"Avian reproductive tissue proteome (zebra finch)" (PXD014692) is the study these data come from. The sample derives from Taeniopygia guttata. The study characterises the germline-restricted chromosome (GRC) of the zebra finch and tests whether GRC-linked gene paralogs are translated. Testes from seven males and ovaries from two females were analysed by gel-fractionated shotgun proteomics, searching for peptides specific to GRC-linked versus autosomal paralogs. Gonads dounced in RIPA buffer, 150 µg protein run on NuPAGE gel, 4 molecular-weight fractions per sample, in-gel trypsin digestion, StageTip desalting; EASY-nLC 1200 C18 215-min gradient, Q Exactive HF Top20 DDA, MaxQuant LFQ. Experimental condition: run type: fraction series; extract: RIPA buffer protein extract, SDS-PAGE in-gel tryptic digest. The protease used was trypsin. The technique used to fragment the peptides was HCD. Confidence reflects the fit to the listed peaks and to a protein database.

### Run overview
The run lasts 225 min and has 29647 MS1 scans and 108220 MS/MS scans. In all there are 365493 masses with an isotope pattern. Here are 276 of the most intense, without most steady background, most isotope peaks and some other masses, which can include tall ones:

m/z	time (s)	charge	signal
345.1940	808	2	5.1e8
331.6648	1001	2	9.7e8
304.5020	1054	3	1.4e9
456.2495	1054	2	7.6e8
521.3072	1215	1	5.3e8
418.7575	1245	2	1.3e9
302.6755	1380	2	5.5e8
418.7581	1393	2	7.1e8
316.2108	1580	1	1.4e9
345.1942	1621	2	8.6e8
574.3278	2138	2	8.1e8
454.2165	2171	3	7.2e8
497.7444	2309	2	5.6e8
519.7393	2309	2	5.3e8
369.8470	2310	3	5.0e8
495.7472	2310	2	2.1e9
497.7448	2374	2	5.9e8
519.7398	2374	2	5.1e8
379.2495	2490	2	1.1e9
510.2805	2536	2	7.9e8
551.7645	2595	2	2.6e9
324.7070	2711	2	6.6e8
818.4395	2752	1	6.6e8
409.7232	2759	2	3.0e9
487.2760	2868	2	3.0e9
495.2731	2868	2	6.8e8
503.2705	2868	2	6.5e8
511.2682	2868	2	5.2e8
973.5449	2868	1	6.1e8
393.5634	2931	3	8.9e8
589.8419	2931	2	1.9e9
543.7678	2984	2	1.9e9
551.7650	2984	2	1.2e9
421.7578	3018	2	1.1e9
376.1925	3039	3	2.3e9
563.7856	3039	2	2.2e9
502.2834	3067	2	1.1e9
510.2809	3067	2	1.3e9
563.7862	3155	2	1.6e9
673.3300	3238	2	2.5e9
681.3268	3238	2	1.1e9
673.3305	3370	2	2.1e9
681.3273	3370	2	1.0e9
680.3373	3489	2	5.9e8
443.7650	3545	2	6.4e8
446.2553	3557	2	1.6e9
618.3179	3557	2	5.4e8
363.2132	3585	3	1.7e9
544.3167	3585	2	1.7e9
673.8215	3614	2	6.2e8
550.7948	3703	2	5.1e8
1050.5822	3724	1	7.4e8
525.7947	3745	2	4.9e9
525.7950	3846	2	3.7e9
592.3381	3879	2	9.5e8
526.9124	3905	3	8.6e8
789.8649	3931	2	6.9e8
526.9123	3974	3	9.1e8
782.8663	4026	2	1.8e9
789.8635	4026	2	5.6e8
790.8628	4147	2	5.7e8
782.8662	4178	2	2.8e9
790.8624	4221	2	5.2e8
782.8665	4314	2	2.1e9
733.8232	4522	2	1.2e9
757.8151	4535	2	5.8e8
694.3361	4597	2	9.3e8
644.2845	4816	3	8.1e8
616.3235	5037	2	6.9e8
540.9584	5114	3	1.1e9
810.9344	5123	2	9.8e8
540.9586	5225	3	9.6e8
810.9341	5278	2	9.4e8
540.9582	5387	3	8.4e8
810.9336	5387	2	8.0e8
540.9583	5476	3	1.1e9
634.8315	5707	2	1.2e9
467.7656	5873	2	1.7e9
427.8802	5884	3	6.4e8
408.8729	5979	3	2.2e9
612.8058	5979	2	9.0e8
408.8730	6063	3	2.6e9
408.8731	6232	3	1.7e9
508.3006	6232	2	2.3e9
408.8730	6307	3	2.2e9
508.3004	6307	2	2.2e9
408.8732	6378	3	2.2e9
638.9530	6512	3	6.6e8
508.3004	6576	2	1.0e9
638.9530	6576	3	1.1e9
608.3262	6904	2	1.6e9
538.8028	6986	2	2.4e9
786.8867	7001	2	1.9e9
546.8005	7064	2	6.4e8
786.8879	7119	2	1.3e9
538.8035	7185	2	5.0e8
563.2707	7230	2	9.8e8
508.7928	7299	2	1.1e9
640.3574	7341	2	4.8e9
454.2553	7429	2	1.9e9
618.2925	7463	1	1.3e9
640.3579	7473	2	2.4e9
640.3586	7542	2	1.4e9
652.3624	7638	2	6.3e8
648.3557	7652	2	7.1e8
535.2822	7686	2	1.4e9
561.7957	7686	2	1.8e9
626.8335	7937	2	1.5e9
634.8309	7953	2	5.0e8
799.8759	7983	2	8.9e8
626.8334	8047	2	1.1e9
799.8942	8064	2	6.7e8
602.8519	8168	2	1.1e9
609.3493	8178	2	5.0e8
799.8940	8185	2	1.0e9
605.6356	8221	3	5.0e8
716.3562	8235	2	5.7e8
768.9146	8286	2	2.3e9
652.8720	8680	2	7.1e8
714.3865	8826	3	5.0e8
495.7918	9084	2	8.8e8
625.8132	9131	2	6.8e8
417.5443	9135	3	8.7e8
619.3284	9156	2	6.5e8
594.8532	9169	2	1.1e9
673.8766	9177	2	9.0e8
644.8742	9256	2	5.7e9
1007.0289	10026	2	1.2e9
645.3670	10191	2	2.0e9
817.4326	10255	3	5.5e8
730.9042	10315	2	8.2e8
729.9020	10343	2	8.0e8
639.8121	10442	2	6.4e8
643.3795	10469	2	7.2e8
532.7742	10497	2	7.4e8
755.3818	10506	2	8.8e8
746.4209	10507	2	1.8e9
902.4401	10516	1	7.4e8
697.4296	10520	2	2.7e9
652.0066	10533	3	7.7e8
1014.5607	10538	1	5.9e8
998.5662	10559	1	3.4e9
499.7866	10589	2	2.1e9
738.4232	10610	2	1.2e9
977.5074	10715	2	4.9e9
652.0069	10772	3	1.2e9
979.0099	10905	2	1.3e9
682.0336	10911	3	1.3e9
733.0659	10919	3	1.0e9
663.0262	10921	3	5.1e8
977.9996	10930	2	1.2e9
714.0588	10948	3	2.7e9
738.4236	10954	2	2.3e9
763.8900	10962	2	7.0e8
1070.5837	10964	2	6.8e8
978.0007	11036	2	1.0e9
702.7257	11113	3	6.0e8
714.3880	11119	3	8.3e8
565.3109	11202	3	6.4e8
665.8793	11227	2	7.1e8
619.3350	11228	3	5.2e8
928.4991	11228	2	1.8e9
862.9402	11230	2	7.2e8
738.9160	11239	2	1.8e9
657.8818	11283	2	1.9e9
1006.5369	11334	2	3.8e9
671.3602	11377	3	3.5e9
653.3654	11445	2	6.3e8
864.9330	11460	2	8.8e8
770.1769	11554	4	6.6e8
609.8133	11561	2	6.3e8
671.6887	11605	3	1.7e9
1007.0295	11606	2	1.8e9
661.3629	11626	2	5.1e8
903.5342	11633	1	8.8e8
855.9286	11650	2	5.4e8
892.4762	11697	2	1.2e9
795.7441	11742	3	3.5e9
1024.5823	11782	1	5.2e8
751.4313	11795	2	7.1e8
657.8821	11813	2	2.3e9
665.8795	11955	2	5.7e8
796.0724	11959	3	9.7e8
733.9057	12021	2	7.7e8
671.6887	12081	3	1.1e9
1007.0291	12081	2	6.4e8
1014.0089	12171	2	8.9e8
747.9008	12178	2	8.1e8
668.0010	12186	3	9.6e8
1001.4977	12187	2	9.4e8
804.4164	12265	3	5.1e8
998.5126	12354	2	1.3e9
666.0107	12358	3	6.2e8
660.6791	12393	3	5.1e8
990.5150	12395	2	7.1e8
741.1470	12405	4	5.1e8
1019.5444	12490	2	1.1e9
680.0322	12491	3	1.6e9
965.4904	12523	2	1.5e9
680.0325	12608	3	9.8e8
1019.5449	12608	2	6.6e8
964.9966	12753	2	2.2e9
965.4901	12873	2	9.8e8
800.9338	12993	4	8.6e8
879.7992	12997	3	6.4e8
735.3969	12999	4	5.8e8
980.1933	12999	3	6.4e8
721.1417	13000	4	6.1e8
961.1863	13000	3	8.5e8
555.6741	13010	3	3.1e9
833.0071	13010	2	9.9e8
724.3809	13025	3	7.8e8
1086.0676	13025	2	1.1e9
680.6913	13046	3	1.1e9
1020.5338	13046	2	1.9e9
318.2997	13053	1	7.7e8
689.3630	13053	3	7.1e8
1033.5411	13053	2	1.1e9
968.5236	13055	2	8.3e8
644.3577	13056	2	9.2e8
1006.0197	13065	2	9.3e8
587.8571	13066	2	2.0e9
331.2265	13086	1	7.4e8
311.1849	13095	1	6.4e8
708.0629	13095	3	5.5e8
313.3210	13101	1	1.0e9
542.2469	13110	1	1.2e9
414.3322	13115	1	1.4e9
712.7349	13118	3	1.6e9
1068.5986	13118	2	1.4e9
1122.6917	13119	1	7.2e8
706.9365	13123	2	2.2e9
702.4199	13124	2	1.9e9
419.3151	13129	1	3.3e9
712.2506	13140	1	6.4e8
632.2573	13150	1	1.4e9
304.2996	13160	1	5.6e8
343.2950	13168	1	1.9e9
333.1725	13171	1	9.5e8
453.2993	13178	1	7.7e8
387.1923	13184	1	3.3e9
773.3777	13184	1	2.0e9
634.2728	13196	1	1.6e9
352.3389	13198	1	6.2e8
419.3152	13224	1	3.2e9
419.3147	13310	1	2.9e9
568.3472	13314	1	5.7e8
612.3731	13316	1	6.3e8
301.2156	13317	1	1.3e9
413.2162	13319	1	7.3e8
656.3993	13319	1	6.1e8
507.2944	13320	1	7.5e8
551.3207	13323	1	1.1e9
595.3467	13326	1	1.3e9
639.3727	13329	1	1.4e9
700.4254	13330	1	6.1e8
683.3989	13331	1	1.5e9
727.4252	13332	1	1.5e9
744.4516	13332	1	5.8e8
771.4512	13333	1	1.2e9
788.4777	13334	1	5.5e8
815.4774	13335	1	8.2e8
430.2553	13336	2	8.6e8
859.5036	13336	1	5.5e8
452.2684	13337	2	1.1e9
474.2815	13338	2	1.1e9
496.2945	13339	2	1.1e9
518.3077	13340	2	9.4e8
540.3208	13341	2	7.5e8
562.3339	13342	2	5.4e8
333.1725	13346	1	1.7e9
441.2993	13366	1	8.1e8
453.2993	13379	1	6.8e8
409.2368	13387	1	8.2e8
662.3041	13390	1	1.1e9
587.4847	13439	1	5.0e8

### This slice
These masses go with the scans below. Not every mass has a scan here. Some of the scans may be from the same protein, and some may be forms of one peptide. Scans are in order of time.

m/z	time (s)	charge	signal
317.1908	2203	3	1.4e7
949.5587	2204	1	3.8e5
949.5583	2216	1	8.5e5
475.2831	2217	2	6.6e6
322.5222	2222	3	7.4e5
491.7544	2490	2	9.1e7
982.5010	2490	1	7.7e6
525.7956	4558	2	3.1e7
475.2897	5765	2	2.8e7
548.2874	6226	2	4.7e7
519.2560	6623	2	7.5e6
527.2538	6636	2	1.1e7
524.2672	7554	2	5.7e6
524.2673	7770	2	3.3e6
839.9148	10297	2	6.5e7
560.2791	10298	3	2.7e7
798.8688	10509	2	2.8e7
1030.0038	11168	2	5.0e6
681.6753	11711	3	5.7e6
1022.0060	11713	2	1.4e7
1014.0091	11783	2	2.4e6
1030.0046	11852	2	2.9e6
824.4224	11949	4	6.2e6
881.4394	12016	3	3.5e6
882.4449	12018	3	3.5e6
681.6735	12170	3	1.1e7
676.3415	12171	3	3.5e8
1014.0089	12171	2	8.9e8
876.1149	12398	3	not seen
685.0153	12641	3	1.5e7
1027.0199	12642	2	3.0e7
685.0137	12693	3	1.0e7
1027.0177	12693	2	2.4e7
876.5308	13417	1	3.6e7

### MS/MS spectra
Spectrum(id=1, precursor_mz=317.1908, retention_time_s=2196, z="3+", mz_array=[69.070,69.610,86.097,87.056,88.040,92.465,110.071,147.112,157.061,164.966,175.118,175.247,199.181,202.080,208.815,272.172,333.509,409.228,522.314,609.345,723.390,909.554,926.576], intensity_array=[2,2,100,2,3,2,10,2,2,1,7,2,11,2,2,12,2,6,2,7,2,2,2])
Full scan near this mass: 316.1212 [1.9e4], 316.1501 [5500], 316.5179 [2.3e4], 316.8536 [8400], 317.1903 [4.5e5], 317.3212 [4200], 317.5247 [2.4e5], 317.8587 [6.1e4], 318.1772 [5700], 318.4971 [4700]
Candidate: LINSLHPR
Certainty: almost certain, 99%
Protein: Transgelin (LOC100229272, A0A674H2J6)
Explained peaks:
  86.097 imm. L/I
  272.172 y2
  199.181 a2
  110.071 imm. H
  609.345 y5
  175.118 y1
  409.228 y3
  723.390 y6
  202.080 internal NS
  87.056 imm. N
  522.314 y4

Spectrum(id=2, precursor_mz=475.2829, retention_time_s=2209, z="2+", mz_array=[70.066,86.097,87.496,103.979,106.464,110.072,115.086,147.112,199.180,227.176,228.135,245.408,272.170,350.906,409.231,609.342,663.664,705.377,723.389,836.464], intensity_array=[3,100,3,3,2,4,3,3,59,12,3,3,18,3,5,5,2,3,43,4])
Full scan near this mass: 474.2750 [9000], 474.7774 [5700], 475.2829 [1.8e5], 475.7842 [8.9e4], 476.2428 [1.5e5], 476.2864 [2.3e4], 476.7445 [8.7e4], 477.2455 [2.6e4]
The same neutral mass as scan 1, at another charge and at about the same time. The peaks in common include that scan's y2, y3, y5 and y6.
Candidate: LINSLHPR
Certainty: almost certain, 98%
Protein: Transgelin (LOC100229272, A0A674H2J6)
Explained peaks:
  86.097 imm. L/I
  199.180 a2
  723.389 y6
  272.170 y2
  227.176 b2
  609.342 y5
  409.231 y3
  110.072 imm. H
  836.464 y7
  228.135 internal IN
  70.066 imm. P
  705.377 y6-H2O

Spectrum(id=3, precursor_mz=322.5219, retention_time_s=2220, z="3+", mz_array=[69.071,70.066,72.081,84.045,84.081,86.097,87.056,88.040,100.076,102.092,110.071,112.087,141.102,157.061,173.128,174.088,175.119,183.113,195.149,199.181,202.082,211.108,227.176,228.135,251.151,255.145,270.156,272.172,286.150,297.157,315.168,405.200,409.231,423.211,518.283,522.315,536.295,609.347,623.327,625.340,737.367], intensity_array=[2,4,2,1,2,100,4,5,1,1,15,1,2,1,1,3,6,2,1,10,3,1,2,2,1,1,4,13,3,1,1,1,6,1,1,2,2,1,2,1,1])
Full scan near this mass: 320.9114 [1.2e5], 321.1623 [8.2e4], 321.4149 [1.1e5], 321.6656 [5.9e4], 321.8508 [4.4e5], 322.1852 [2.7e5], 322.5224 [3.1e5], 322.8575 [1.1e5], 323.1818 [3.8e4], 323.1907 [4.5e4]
Candidate: no confident match

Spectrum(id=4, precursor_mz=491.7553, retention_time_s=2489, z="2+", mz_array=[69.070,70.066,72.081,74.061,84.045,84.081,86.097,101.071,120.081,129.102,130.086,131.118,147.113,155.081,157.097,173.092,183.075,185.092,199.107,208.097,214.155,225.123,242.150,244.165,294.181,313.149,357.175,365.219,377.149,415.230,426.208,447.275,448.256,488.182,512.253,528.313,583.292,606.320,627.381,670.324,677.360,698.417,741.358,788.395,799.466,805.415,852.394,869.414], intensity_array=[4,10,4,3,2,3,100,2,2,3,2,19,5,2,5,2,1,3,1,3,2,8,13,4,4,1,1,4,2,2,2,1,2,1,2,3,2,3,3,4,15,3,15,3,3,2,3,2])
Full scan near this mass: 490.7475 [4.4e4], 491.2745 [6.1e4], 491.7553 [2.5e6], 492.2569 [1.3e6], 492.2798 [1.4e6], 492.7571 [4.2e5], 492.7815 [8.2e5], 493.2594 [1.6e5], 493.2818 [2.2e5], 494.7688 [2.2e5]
Candidate: IQASAM(ox)AFK
Certainty: almost certain, 99%
Protein: Transgelin (LOC100229272, A0A674H2J6)
Explained peaks:
  86.097 imm. L/I
  741.358 y7
  677.360 y7-CH4SO
  242.150 b2
  225.123 b2-NH3
  147.113 y1
  670.324 y6
  294.181 y2
  365.219 y3
  852.394 y8-NH3
  129.102 y1-H2O
  84.081 imm. K-NH3
  606.320 y6-CH4SO
  84.045 imm. Q-NH3
  512.253 y4
  214.155 a2
  120.081 imm. F
  583.292 y5
  805.415 y8-CH4SO
  869.414 y8
  130.086 y1-NH3
  101.071 imm. Q
  377.149 internal ASAM(ox)
  426.208 y8-H2O++
  448.256 y4-CH4SO

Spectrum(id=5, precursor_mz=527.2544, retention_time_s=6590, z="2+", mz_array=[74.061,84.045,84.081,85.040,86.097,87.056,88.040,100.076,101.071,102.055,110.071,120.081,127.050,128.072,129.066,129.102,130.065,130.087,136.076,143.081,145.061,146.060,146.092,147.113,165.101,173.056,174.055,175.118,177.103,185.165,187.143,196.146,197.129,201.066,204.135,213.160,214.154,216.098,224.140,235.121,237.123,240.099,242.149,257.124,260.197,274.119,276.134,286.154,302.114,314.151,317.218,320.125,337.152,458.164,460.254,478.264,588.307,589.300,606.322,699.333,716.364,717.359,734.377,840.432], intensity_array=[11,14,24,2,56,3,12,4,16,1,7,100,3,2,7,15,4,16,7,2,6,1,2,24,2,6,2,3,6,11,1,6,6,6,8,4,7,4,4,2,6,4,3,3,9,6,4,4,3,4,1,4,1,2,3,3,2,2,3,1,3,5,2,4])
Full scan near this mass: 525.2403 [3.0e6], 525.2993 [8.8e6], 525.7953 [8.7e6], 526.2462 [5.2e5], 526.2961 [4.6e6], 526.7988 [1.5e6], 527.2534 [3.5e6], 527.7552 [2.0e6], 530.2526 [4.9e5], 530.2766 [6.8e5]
Candidate: DGFQQW(diox)LK
Certainty: highly likely, 90%
Protein: Transgelin (LOC100229272, A0A674H2J6)
Explained peaks:
  120.081 imm. F
  86.097 imm. L/I
  84.081 imm. K-NH3
  147.113 y1
  101.071 imm. Q
  130.087 y1-NH3
  129.102 y1-H2O
  84.045 imm. Q-NH3
  88.040 a1
  260.197 y2
  173.056 b2
  145.061 a2
  717.359 y5-NH3
  320.125 b3
  276.134 internal FQ
  606.322 y4
  257.124 internal QQ
  302.114 b3-H2O
  478.264 y3
  460.254 y3-H2O
  734.377 y5
  589.300 y4-NH3

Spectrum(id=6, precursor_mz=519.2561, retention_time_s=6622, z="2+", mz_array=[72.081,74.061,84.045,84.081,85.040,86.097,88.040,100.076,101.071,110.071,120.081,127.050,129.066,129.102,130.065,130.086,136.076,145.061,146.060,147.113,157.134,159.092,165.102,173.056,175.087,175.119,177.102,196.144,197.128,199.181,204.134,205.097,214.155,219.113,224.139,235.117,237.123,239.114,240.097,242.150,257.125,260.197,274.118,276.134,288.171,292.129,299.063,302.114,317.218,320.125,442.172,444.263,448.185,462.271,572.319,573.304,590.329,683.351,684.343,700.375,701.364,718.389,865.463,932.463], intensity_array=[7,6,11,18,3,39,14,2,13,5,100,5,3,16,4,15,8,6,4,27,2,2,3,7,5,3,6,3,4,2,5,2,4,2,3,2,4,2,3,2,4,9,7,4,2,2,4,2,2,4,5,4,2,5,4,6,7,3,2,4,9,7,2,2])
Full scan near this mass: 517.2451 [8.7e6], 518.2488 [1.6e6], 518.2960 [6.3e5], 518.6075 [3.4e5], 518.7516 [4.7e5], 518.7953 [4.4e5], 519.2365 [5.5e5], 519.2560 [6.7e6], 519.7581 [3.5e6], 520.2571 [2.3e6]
Against scan 5, this peptide measures about 16.00 Da lighter. Recurring here: scan 5's b2, b3, y1 and y2. Shifted by that mass: scan 5's y3 to 462.271, y4 to 590.329, y5 to 718.389.
Candidate: DGFQQW(ox)LK
Certainty: highly likely, 90%
Protein: Transgelin (LOC100229272, A0A674H2J6)
Explained peaks:
  120.081 imm. F
  86.097 imm. L/I
  147.113 y1
  84.081 imm. K-NH3
  129.102 y1-H2O
  130.086 y1-NH3
  88.040 a1
  101.071 imm. Q
  84.045 imm. Q-NH3
  260.197 y2
  701.364 y5-NH3
  718.389 y5
  173.056 b2
  590.329 y4
  145.061 a2
  177.102 internal GF-CO
  573.304 y4-NH3
  462.271 y3
  444.263 y3-H2O
  320.125 b3
  276.134 internal FQ
  572.319 y4-H2O
  257.125 internal QQ
  865.463 y6
  448.185 b4
  302.114 b3-H2O
  292.129 a3
  159.092 imm. W
  205.097 internal GF

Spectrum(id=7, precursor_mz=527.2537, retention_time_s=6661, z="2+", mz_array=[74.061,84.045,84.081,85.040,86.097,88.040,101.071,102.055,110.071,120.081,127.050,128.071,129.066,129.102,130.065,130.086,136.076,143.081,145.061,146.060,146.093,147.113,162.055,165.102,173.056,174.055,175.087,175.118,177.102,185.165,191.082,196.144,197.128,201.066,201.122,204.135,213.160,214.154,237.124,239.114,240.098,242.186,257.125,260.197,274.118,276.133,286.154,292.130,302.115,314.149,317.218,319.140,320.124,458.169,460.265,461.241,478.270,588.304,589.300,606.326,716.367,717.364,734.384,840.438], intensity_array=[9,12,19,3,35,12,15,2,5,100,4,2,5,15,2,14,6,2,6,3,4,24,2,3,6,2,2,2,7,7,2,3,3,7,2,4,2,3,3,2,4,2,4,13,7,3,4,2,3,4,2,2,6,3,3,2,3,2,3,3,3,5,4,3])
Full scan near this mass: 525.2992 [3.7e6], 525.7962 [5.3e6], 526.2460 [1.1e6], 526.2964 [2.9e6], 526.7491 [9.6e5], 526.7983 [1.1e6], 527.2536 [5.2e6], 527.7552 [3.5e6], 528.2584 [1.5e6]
The same precursor as scan 5. Shared peaks include scan 5's b2, b3, y1, y2, y3, y4 and y5.
Candidate: DGFQQW(diox)LK
Certainty: highly likely, 90%
Protein: Transgelin (LOC100229272, A0A674H2J6)
Explained peaks:
  120.081 imm. F
  86.097 imm. L/I
  147.113 y1
  84.081 imm. K-NH3
  101.071 imm. Q
  129.102 y1-H2O
  130.086 y1-NH3
  260.197 y2
  88.040 a1
  84.045 imm. Q-NH3
  145.061 a2
  320.124 b3
  173.056 b2
  717.364 y5-NH3
  734.384 y5
  257.125 internal QQ
  276.133 internal FQ
  302.115 b3-H2O
  478.270 y3
  606.326 y4
  589.300 y4-NH3
  461.241 y3-NH3
  242.186 y2-H2O
  292.130 a3

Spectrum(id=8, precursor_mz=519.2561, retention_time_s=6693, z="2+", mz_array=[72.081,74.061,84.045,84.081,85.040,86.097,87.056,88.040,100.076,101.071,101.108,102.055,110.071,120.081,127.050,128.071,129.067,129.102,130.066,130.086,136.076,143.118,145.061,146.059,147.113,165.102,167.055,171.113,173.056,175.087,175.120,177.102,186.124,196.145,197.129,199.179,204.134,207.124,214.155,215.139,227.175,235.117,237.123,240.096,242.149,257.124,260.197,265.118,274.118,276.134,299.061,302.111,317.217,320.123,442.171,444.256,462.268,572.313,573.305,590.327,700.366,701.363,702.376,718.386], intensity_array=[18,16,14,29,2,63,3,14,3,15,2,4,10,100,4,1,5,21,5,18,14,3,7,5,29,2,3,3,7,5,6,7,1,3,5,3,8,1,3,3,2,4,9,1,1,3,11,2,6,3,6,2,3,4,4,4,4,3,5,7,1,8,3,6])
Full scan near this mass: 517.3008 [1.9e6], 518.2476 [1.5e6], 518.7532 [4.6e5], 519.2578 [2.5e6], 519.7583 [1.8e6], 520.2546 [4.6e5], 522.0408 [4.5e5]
Same precursor as scan 6. Shared peaks include scan 6's b2, b3, y1, y2, y3, y4 and y5.
Candidate: DGFQQW(ox)LK
Certainty: highly likely, 90%
Protein: Transgelin (LOC100229272, A0A674H2J6)
Explained peaks:
  120.081 imm. F
  86.097 imm. L/I
  147.113 y1
  84.081 imm. K-NH3
  129.102 y1-H2O
  130.086 y1-NH3
  101.071 imm. Q
  84.045 imm. Q-NH3
  88.040 a1
  260.197 y2
  701.363 y5-NH3
  145.061 a2
  173.056 b2
  590.327 y4
  718.386 y5
  573.305 y4-NH3
  462.268 y3
  320.123 b3
  257.124 internal QQ
  276.134 internal FQ
  302.111 b3-H2O
  101.108 imm. K

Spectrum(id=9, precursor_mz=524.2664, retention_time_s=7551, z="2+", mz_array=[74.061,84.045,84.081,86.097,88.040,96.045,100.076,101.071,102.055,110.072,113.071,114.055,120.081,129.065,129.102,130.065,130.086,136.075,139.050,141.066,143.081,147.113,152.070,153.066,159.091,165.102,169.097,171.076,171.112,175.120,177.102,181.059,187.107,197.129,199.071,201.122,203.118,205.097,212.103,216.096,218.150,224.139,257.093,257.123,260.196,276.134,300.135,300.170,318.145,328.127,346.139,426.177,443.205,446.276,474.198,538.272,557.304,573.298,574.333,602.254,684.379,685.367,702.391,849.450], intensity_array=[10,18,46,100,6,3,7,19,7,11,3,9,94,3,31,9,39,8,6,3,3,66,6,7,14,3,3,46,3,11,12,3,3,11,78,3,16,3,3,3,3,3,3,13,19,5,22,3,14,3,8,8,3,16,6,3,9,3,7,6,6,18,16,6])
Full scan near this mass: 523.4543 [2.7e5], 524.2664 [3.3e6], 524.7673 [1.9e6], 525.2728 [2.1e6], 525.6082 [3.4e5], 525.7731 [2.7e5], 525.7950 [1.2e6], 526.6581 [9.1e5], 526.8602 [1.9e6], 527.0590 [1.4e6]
Candidate: (+26)-DGFQQWLK
Certainty: highly likely, 85%
Could also be: other (less likely, 15%)
Protein: Transgelin (LOC100229272, A0A674H2J6)
Explained peaks:
  86.097 imm. L/I
  120.081 imm. F
  199.071 b2
  147.113 y1
  171.076 a2
  84.081 imm. K-NH3
  130.086 y1-NH3
  129.102 y1-H2O
  260.196 y2
  101.071 imm. Q
  84.045 imm. Q-NH3
  685.367 y5-NH3
  702.391 y5
  446.276 y3
  318.145 a3
  159.091 imm. W
  257.123 internal QQ
  177.102 internal GF-CO
  557.304 y4-NH3
  114.055 a1
  346.139 b3
  574.333 y4
  602.254 b5
  474.198 b4
  849.450 y6
  88.040 imm. D
  276.134 internal FQ
  300.170 internal WL
  443.205 internal QQW
  205.097 internal GF
  181.059 b2-H2O
  328.127 b3-H2O

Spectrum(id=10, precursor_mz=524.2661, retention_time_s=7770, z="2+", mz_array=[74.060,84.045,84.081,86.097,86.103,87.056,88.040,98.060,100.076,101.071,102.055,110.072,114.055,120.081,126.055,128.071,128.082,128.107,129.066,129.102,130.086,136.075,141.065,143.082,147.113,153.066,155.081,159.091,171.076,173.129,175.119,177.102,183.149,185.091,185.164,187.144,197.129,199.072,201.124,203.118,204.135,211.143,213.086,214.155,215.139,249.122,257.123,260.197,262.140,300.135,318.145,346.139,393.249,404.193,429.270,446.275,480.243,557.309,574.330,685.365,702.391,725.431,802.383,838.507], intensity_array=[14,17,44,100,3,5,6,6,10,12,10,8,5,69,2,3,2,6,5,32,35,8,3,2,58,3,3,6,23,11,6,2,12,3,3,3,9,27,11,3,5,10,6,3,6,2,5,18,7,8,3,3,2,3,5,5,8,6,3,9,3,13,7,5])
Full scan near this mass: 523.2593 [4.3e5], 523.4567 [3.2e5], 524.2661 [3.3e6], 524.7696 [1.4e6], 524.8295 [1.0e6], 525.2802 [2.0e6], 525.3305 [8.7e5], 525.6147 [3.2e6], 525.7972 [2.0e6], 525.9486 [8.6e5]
The same precursor as scan 9, but 4 min later. Recurring here: that scan's b2, b3, y1, y2, y3, y4 and y5.
Candidate: (+26)-DGFQQWLK
Certainty: highly likely, 85%
Could also be: other (less likely, 15%)
Protein: Transgelin (LOC100229272, A0A674H2J6)
Explained peaks:
  86.097 imm. L/I
  120.081 imm. F
  147.113 y1
  84.081 imm. K-NH3
  130.086 y1-NH3
  129.102 y1-H2O
  199.072 b2
  171.076 a2
  260.197 y2
  84.045 imm. Q-NH3
  101.071 imm. Q
  685.365 y5-NH3
  159.091 imm. W
  88.040 imm. D
  557.309 y4-NH3
  114.055 a1
  257.123 internal QQ
  446.275 y3
  702.391 y5
  346.139 b3
  318.145 a3
  574.330 y4
  404.193 internal FQQ

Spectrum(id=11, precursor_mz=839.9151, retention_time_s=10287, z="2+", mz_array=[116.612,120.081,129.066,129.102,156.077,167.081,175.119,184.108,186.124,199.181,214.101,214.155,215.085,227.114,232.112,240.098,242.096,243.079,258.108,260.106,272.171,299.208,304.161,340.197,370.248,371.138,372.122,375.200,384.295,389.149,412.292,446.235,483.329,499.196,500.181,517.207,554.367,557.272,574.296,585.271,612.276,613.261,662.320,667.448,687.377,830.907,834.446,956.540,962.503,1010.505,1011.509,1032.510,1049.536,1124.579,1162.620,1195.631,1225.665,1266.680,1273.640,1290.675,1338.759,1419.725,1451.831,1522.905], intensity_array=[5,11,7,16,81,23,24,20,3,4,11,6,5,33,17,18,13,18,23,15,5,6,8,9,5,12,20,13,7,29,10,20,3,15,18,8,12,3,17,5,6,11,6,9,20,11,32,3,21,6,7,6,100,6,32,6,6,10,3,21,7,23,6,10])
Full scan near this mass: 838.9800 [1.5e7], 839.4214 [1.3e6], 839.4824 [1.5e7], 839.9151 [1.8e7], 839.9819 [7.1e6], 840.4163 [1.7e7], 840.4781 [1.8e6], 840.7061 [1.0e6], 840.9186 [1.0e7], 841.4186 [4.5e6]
Candidate: QMEQISQFLQAAER
Certainty: almost certain, 99%
Protein: Transgelin (LOC100229272, A0A674H2J6)
Explained peaks:
  1049.536 y9
  834.446 y7
  1162.620 y10
  389.149 b3
  175.119 y1
  258.108 internal EQ
  1419.725 y12
  1290.675 y11
  962.503 y8
  446.235 y4
  687.377 y6
  372.122 b3-NH3
  243.079 b2-NH3
  500.181 b4-NH3
  240.098 internal EQ-H2O
  232.112 a2
  574.296 y5
  260.106 b2
  499.196 b4-H2O
  375.200 y3
  242.096 b2-H2O
  371.138 b3-H2O
  613.261 b5-NH3
  830.907 precursor-H2O++
  120.081 imm. F
  517.207 b4
  304.161 y2
  612.276 b5-H2O
  1032.510 y9-NH3
  557.272 y5-NH3

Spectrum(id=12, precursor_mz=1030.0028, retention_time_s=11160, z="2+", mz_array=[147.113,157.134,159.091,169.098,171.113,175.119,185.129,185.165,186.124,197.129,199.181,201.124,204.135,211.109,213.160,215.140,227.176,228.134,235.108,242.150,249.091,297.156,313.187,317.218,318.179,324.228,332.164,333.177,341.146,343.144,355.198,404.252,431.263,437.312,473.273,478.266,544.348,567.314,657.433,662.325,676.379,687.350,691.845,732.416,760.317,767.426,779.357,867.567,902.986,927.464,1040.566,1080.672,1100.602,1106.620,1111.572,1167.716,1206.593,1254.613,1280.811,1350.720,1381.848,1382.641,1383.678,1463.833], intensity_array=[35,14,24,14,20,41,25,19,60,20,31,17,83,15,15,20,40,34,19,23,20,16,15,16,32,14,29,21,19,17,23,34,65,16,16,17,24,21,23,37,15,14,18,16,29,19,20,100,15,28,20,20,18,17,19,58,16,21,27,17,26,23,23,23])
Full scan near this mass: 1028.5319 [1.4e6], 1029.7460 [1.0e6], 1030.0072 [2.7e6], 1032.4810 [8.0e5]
Candidate: YGIAATDIFQTVDLW(diox)EGK
Certainty: less likely, 35%
Could also be: other (more likely than not, 65%)
Protein: Transgelin (LOC100229272, A0A674H2J6), if the peptide is right
Explained peaks:
  204.135 y2
  186.124 y2-H2O
  147.113 y1
  159.091 imm. W
  333.177 y3
  779.357 y6

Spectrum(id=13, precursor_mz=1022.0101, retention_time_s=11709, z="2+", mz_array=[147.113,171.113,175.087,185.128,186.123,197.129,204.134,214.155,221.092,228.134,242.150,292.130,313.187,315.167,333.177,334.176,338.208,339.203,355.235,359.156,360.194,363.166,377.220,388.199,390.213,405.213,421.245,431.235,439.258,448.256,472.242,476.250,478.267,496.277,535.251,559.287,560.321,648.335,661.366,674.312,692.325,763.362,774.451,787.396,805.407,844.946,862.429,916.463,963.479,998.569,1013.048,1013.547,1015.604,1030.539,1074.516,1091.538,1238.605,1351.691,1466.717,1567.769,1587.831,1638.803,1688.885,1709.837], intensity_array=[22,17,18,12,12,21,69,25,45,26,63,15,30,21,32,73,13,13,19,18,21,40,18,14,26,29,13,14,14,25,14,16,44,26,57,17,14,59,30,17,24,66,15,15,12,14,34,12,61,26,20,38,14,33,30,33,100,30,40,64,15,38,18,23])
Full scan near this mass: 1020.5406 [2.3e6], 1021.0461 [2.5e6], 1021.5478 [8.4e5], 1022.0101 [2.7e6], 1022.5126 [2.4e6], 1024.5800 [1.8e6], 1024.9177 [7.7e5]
Candidate: YGIAATDIFQTVDLW(ox)EGK
Certainty: highly likely, 90%
Protein: Transgelin (LOC100229272, A0A674H2J6)
Explained peaks:
  1238.605 y10
  334.176 b3
  204.134 y2
  763.362 y6
  1567.769 y13
  242.150 internal GIA
  963.479 y8
  648.335 y5
  535.251 y4
  221.092 b2
  1466.717 y12
  1638.803 y14
  862.429 y7
  1091.538 y9
  333.177 y3
  313.187 internal GIAA
  1351.691 y11
  1074.516 y9-NH3
  405.213 b4
  448.256 a5
  692.325 b7
  1709.837 y15
  147.113 y1
  315.167 y3-H2O
  377.220 a4
  359.156 internal AATD
  559.287 b6-H2O
  674.312 b7-H2O
  171.113 internal GI
  476.250 b5
  787.396 b8-H2O
  805.407 b8
  185.128 internal IA
  186.123 y2-H2O

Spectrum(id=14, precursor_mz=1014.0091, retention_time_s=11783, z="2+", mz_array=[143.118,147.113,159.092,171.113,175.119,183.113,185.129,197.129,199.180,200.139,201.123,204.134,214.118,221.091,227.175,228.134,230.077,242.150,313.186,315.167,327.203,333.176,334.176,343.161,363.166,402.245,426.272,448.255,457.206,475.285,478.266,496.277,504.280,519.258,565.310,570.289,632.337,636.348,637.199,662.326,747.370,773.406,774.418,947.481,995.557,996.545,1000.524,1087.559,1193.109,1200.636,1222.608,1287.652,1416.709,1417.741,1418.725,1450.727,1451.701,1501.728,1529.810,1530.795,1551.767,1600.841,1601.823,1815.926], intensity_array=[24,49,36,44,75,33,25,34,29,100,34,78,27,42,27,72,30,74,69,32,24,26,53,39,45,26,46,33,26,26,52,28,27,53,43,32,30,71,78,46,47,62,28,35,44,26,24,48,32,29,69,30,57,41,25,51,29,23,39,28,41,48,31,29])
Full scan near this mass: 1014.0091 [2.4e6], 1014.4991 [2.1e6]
Relative to scan 13, the neutral mass is about 16.00 Da lighter. The peaks in common include that scan's b2, b3, y1, y2 and y3. Shifted by that mass: scan 13's y4 to 519.258, y5 to 632.337, y6 to 747.370, y8 to 947.481, y10 to 1222.608.
Candidate: YGIAATDIFQTVDLWEGK
Certainty: almost certain, 99%
Protein: Transgelin (LOC100229272, A0A674H2J6)
Explained peaks:
  204.134 y2
  242.150 internal GIA
  1222.608 y10
  313.186 internal GIAA
  334.176 b3
  519.258 y4
  1450.727 y12
  147.113 y1
  747.370 y6
  221.091 b2
  1551.767 y13
  159.092 imm. W
  947.481 y8
  315.167 y3-H2O
  632.337 y5
  333.176 y3

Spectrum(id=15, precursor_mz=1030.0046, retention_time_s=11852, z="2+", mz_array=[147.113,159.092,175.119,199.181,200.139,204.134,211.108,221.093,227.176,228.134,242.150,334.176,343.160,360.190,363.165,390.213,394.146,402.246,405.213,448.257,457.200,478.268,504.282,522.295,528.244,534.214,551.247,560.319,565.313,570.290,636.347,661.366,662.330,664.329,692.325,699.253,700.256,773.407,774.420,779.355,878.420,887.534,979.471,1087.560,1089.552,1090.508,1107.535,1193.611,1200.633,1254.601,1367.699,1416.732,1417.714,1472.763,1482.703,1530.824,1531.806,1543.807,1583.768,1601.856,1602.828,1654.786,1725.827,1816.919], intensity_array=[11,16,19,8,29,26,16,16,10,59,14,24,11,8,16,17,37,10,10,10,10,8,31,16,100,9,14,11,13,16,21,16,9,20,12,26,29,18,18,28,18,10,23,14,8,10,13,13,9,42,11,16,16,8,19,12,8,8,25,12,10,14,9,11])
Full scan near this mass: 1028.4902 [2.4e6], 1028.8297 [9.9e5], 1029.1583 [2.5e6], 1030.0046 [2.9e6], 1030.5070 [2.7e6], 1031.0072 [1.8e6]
Against scan 14, this peptide measures about 31.99 Da heavier. The peaks in common include scan 14's b2, b3, y1 and y2. Moved by the same mass: that scan's y4 to 551.247, y5 to 664.329, y6 to 779.355, y8 to 979.471, y10 to 1254.601.
Candidate: YGIAATDIFQTVDLW(diox)EGK
Certainty: highly likely, 90%
Protein: Transgelin (LOC100229272, A0A674H2J6)
Explained peaks:
  1254.601 y10
  779.355 y6
  204.134 y2
  1583.768 y13
  334.176 b3
  979.471 y8
  664.329 y5
  1482.703 y12
  878.420 y7
  221.093 b2
  159.092 imm. W
  1654.786 y14
  242.150 internal GIA
  551.247 y4
  1107.535 y9
  692.325 b7
  147.113 y1
  1367.699 y11
  405.213 b4
  1090.508 y9-NH3
  534.214 y4-NH3
  1725.827 y15

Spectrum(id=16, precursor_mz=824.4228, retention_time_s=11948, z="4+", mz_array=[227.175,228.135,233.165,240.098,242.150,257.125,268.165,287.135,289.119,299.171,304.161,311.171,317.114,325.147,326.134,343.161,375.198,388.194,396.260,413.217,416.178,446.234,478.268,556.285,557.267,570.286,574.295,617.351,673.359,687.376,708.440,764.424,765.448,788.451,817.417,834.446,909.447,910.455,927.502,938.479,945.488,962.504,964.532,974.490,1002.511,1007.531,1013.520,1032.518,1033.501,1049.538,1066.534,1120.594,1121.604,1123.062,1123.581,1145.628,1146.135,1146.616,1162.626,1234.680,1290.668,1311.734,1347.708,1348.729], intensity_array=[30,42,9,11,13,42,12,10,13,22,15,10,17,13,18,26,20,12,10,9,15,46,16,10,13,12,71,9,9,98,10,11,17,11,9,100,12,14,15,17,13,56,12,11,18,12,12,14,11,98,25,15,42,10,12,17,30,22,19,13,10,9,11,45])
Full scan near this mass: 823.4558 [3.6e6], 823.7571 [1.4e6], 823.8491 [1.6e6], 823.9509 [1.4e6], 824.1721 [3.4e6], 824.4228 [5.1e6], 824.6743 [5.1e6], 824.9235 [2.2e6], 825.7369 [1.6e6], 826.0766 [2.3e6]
Candidate: GQAPVAKIQASAM(ox)AFKQMEQISQFLQAAER via the M+1 peak
Certainty: more likely than not, 80%
Could also be: other (less likely, 20%)
Protein: Transgelin (LOC100229272, A0A674H2J6), if the peptide is right
Explained peaks:
  834.446 y7
  1049.538 y9
  687.376 y6
  574.295 y5
  962.504 y8
  446.234 y4
  257.125 b3
  1066.534 b20++
  375.198 y3
  1162.626 y10
  1002.511 b19++
  304.161 y2
  1032.518 y9-NH3
  242.150 internal IQ
  557.267 y5-NH3
  945.488 y8-NH3
  268.165 internal APV
  240.098 b3-NH3
  1290.668 y11
  396.260 internal PVAK
  556.285 y5-H2O
  1123.062 b21++
  287.135 y2-NH3
  817.417 y7-NH3

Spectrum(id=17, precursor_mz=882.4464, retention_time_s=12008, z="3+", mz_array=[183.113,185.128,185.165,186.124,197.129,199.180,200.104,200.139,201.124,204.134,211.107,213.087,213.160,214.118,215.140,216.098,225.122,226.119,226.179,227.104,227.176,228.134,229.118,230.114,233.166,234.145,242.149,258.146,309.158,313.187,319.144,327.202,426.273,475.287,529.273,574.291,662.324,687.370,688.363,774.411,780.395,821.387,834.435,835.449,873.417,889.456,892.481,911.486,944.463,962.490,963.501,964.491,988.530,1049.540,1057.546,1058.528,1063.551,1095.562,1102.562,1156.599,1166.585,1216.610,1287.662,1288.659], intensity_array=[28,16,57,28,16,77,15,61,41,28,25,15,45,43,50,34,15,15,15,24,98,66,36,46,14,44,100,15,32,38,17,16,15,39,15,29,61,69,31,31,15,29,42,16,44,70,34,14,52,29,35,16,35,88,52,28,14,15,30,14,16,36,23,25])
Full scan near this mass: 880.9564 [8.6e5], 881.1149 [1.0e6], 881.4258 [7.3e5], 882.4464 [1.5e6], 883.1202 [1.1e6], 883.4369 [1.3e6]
Candidate: IQASAM(ox)AFKQMEQISQFLQAAER via the M+3 peak
Certainty: about even, 55%
Could also be: IQASAMAFKQM(ox)EQISQFLQAAER via the M+3 peak (less likely, 35%)
The site of the modification is ambiguous.
Protein: Transgelin (LOC100229272, A0A674H2J6)
Explained peaks for the first candidate:
  242.149 b2
  1049.540 y9
  687.370 y6
  834.435 y7
  313.187 b3
  963.501 y8 M+1
  962.490 y8
  574.291 y5
  964.491 b9
  225.122 b2-NH3

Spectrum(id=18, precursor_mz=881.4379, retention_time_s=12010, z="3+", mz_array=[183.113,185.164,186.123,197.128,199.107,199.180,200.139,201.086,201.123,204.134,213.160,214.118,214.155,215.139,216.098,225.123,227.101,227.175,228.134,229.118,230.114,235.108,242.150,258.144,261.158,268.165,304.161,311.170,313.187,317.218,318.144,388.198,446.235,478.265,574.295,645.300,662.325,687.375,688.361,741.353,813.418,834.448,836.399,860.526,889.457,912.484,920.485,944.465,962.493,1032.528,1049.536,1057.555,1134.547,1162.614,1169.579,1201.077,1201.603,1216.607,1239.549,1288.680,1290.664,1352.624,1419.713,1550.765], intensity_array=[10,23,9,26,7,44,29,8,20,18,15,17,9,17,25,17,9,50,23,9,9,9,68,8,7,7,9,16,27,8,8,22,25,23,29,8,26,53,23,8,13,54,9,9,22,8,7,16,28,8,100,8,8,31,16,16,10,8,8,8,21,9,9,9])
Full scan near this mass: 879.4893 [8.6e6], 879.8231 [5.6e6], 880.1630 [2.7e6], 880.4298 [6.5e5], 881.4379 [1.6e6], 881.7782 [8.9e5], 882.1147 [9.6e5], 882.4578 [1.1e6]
Compared with scan 11, this peptide measures about 963.48 Da heavier. Shared peaks include scan 11's y5, y6, y7, y8, y9, y10, y11 and y12. Shifted by that mass: that scan's b3 to 1352.624 (b12 here).
Candidate: IQASAM(ox)AFKQMEQISQFLQAAER
Certainty: highly likely, 95%
Protein: Transgelin (LOC100229272, A0A674H2J6)
Explained peaks:
  1049.536 y9
  242.150 b2
  834.448 y7
  687.375 y6
  1162.614 y10
  574.295 y5
  962.493 y8
  313.187 b3
  216.098 internal SQ
  446.235 y4
  388.198 internal KQM
  1290.664 y11
  201.123 internal IS
  225.123 b2-NH3
  1201.077 y21++
  183.113 internal IS-H2O
  1419.713 y12
  1550.765 y13
  214.155 a2
  836.399 b8
  230.114 internal ASA
  1352.624 b12
  304.161 y2
  1134.547 b20++
  1032.528 y9-NH3
  201.086 internal AE
  261.158 internal FL

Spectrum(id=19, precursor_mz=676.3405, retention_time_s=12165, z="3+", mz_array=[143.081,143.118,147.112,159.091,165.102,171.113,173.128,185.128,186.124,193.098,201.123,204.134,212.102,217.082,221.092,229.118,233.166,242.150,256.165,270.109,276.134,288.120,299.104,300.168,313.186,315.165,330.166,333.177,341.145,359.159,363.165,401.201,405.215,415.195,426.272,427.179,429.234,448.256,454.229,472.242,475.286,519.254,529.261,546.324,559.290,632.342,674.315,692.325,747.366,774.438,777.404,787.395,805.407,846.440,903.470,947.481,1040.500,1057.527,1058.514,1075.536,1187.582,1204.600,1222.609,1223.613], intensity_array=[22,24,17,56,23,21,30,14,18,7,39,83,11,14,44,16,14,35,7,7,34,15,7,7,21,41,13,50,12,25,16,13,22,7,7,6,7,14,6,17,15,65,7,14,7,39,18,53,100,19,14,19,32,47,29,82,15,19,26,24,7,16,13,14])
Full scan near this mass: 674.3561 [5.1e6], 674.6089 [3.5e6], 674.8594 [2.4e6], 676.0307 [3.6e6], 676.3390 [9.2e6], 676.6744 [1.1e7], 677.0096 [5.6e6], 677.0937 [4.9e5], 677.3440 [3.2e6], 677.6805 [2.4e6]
Same neutral mass as scan 14, at another charge, but 6 min later. Shared peaks include scan 14's y1, y2, y3, y4, y5, y6, y8 and y10.
Candidate: YGIAATDIFQTVDLWEGK
Certainty: almost certain, 99%
Protein: Transgelin (LOC100229272, A0A674H2J6)
Explained peaks:
  747.366 y6
  204.134 y2
  947.481 y8
  519.254 y4
  159.091 imm. W
  692.325 b7
  333.177 y3
  846.440 y7
  221.092 b2
  315.165 y3-H2O
  201.123 internal TV
  632.342 y5
  242.150 internal GIA
  276.134 internal FQ
  805.407 b8
  173.128 internal TV-CO
  1058.514 y9-NH3
  1075.536 y9
  143.118 internal GI-CO
  405.215 b4
  143.081 internal AA
  171.113 internal GI
  313.186 internal GIAA
  787.395 b8-H2O
  1057.527 y9-H2O
  674.315 b7-H2O
  186.124 y2-H2O
  147.112 y1
  1204.600 y10-H2O
  229.118 internal DI
  288.120 internal ATD
  185.128 internal IA
  217.082 internal TD
  1223.613 y10 M+1
  1222.609 y10
  330.166 internal TDI
  401.201 internal ATDI
  559.290 b6-H2O
  193.098 a2
  256.165 internal IAA
  429.234 internal TVDL
  300.168 internal LW
  415.195 internal DLW
  270.109 internal ATD-H2O

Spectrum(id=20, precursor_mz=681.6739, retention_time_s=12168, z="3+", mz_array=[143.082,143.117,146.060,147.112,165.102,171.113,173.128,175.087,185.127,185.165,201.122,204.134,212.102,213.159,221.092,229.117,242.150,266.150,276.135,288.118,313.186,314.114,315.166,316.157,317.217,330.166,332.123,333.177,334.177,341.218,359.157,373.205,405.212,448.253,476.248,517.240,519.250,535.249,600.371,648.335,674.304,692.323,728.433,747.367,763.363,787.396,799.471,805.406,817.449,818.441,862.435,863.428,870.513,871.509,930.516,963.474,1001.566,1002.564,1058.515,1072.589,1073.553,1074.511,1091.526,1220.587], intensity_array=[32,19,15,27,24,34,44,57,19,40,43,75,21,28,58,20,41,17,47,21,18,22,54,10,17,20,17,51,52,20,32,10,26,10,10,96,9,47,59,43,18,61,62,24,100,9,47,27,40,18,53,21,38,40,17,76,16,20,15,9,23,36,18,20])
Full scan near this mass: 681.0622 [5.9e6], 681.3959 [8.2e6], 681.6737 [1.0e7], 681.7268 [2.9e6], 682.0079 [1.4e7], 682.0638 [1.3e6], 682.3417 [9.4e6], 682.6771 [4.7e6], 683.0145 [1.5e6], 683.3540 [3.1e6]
The same neutral mass as scan 13, in a different charge state, but 8 min later. Shared peaks include that scan's y2, y3, y4, y5, y6, y7, y8 and y9.
Candidate: YGIAATDIFQTVDLW(ox)EGK
Certainty: more likely than not, 75%
Could also be: other (less likely, 25%)
Protein: Transgelin (LOC100229272, A0A674H2J6), if the peptide is right
Explained peaks:
  763.363 y6
  517.240 y4-H2O
  963.474 y8
  204.134 y2
  692.323 b7
  221.092 b2
  315.166 y3-H2O
  862.435 y7
  334.177 b3
  333.177 y3
  535.249 y4
  276.135 internal FQ
  173.128 internal TV-CO
  201.122 internal TV
  648.335 y5
  242.150 internal GIA
  1074.511 y9-NH3
  171.113 internal GI
  359.157 internal AATD
  143.082 internal AA
  805.406 b8
  147.112 y1
  405.212 b4
  314.114 internal W(ox)E-H2O
  288.118 internal ATD
  229.117 internal DI
  330.166 internal TDI
  1220.587 y10-H2O
  185.127 internal IA
  143.117 internal GI-CO
  1091.526 y9
  313.186 internal GIAA
  674.304 b7-H2O
  332.123 internal W(ox)E
  448.253 a5
  476.248 b5
  787.396 b8-H2O

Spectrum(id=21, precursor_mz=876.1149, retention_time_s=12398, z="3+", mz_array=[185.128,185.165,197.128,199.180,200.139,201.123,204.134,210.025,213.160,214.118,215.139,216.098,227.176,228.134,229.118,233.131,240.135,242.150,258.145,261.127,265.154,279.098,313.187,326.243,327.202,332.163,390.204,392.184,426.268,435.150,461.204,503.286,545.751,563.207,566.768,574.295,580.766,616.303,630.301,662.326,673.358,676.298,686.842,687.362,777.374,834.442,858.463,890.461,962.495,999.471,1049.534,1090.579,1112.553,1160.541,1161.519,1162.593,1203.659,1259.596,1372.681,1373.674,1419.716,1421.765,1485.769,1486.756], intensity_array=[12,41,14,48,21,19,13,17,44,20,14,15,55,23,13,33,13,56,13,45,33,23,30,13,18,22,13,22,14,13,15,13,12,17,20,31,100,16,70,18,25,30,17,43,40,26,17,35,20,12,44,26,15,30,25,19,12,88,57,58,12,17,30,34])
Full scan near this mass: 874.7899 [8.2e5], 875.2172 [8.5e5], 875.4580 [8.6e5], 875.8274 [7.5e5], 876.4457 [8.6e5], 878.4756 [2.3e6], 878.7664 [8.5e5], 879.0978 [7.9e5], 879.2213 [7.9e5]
Compared with scan 18, the neutral mass is about 15.97 Da lighter. The peaks in common include that scan's b2, b3, y5, y7, y8, y9 and y12.
Candidate: IQASAMAFKQMEQISQFLQAAER
Certainty: highly likely, 90%
Protein: Transgelin (LOC100229272, A0A674H2J6)
Explained peaks:
  242.150 b2
  1049.534 y9
  574.295 y5
  313.187 b3
  834.442 y7
  962.495 y8
  1419.716 y12

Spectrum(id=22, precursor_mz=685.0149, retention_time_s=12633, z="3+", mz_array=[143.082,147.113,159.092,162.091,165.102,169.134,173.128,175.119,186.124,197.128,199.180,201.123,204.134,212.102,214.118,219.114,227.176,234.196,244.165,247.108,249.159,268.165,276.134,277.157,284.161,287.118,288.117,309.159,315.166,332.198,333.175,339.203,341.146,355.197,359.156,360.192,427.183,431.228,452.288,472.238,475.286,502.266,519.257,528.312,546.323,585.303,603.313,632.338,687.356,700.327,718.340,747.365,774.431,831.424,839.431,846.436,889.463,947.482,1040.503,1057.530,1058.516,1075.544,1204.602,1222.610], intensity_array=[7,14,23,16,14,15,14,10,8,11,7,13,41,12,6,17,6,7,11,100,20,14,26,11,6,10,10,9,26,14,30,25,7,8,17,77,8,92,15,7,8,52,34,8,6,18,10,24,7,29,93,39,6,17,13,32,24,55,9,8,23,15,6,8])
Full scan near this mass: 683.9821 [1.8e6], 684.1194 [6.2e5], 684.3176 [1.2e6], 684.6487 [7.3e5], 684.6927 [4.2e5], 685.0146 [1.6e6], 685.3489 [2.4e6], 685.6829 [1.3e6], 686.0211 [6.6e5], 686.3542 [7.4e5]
Against scan 14, the neutral mass is about 26.02 Da heavier. The peaks in common include that scan's y1, y2, y3, y4, y5, y6, y8 and y10. Shifted by that mass: that scan's b2 to 247.108, b3 to 360.192.
Candidate: (+26)-YGIAATDIFQTVDLWEGK
Certainty: highly likely, 90%
Protein: Transgelin (LOC100229272, A0A674H2J6)
Explained peaks:
  247.108 b2
  718.340 b7
  431.228 b4
  360.192 b3
  947.482 y8
  502.266 b5
  204.134 y2
  747.365 y6
  519.257 y4
  846.436 y7
  333.175 y3
  700.327 b7-H2O
  315.166 y3-H2O
  276.134 internal FQ
  632.338 y5
  159.092 imm. W
  1058.516 y9-NH3
  585.303 b6-H2O
  359.156 internal AATD
  831.424 b8
  219.114 a2
  162.091 a1
  1075.544 y9
  332.198 a3
  147.113 y1
  173.128 internal TV-CO
  201.123 internal TV
  603.313 b6
  288.117 internal ATD
  1057.530 y9-H2O
  1222.610 y10
  186.124 y2-H2O
  143.082 internal AA
  1204.602 y10-H2O

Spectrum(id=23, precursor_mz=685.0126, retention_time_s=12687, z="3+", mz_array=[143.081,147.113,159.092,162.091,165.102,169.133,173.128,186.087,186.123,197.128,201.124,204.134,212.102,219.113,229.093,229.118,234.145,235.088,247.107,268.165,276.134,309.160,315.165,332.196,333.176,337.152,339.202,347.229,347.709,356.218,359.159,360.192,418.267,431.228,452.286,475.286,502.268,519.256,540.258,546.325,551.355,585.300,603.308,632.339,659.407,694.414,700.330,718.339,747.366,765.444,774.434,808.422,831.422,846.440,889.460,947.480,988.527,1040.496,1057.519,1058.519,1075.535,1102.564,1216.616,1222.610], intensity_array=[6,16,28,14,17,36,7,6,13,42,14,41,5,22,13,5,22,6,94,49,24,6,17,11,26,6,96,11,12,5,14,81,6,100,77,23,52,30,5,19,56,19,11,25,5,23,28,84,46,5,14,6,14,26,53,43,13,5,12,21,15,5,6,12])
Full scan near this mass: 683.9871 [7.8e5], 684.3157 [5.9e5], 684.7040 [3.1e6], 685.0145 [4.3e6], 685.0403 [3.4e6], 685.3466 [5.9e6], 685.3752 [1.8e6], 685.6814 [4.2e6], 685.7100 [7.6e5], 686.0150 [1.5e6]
The same precursor as scan 22. Recurring here: scan 22's y3, y4, y5, y6, y7, y8, y9 and y10.
Candidate: (+26)-YGIAATDIFQTVDLWEGK
Certainty: highly likely, 90%
Protein: Transgelin (LOC100229272, A0A674H2J6)
Explained peaks:
  431.228 b4
  247.107 b2
  718.339 b7
  360.192 b3
  502.268 b5
  747.366 y6
  947.480 y8
  204.134 y2
  519.256 y4
  159.092 imm. W
  700.330 b7-H2O
  333.176 y3
  846.440 y7
  632.339 y5
  276.134 internal FQ
  219.113 a2
  1058.519 y9-NH3
  585.300 b6-H2O
  315.165 y3-H2O
  147.113 y1
  1075.535 y9
  201.124 internal TV
  831.422 b8
  162.091 a1
  186.123 y2-H2O
  1222.610 y10
  332.196 a3
  603.308 b6
  173.128 internal TV-CO
  143.081 internal AA
  229.118 internal DI

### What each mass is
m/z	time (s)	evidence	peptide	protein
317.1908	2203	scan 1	LINSLHPR	Transgelin (A0A674H2J6)
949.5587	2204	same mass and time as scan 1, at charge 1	LINSLHPR	Transgelin (A0A674H2J6)
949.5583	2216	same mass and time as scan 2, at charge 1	LINSLHPR	Transgelin (A0A674H2J6)
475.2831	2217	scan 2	LINSLHPR	Transgelin (A0A674H2J6)
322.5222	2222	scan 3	no label	-
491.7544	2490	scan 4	IQASAM(ox)AFK	Transgelin (A0A674H2J6)
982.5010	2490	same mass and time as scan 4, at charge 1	IQASAM(ox)AFK	Transgelin (A0A674H2J6)
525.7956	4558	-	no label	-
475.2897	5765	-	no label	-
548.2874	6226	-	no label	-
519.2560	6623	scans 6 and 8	DGFQQW(ox)LK	Transgelin (A0A674H2J6)
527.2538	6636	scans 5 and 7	DGFQQW(diox)LK	Transgelin (A0A674H2J6)
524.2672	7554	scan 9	(+26)-DGFQQWLK	Transgelin (A0A674H2J6)
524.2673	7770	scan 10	(+26)-DGFQQWLK	Transgelin (A0A674H2J6)
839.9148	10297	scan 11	QMEQISQFLQAAER	Transgelin (A0A674H2J6)
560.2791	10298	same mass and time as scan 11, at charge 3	QMEQISQFLQAAER	Transgelin (A0A674H2J6)
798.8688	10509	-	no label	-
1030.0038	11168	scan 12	YGIAATDIFQTVDLW(diox)EGK (only a guess)	Transgelin (A0A674H2J6), if the peptide is right
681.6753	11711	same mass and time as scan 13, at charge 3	YGIAATDIFQTVDLW(ox)EGK	Transgelin (A0A674H2J6)
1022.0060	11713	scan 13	YGIAATDIFQTVDLW(ox)EGK	Transgelin (A0A674H2J6)
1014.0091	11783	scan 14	YGIAATDIFQTVDLWEGK	Transgelin (A0A674H2J6)
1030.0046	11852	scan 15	YGIAATDIFQTVDLW(diox)EGK	Transgelin (A0A674H2J6)
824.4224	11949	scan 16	GQAPVAKIQASAM(ox)AFKQMEQISQFLQAAER via the M+1 peak (uncertain)	Transgelin (A0A674H2J6), if the peptide is right
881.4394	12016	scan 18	IQASAM(ox)AFKQMEQISQFLQAAER	Transgelin (A0A674H2J6)
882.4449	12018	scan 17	IQASAM(ox)AFKQMEQISQFLQAAER via the M+3 peak (site uncertain)	Transgelin (A0A674H2J6)
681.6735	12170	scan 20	YGIAATDIFQTVDLW(ox)EGK (uncertain)	Transgelin (A0A674H2J6), if the peptide is right
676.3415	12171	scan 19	YGIAATDIFQTVDLWEGK	Transgelin (A0A674H2J6)
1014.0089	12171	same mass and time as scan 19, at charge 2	YGIAATDIFQTVDLWEGK	Transgelin (A0A674H2J6)
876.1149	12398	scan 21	IQASAMAFKQMEQISQFLQAAER	Transgelin (A0A674H2J6)
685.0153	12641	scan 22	(+26)-YGIAATDIFQTVDLWEGK	Transgelin (A0A674H2J6)
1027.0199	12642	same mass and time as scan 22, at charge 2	(+26)-YGIAATDIFQTVDLWEGK	Transgelin (A0A674H2J6)
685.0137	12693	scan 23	(+26)-YGIAATDIFQTVDLWEGK	Transgelin (A0A674H2J6)
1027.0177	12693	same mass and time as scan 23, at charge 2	(+26)-YGIAATDIFQTVDLWEGK	Transgelin (A0A674H2J6)
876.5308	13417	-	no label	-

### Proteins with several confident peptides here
- Scans 1, 2, 4, 5, 6, 7, 8, 9, 10, 11, 13, 14, 15, 17, 18, 19, 21, 22 and 23: 6 peptides of Transgelin (LOC100229272, A0A674H2J6). These scans cover residues 137-144, 152-159 and 167-207 of its 286 residues. Scans 12, 16 and 20 may belong here too.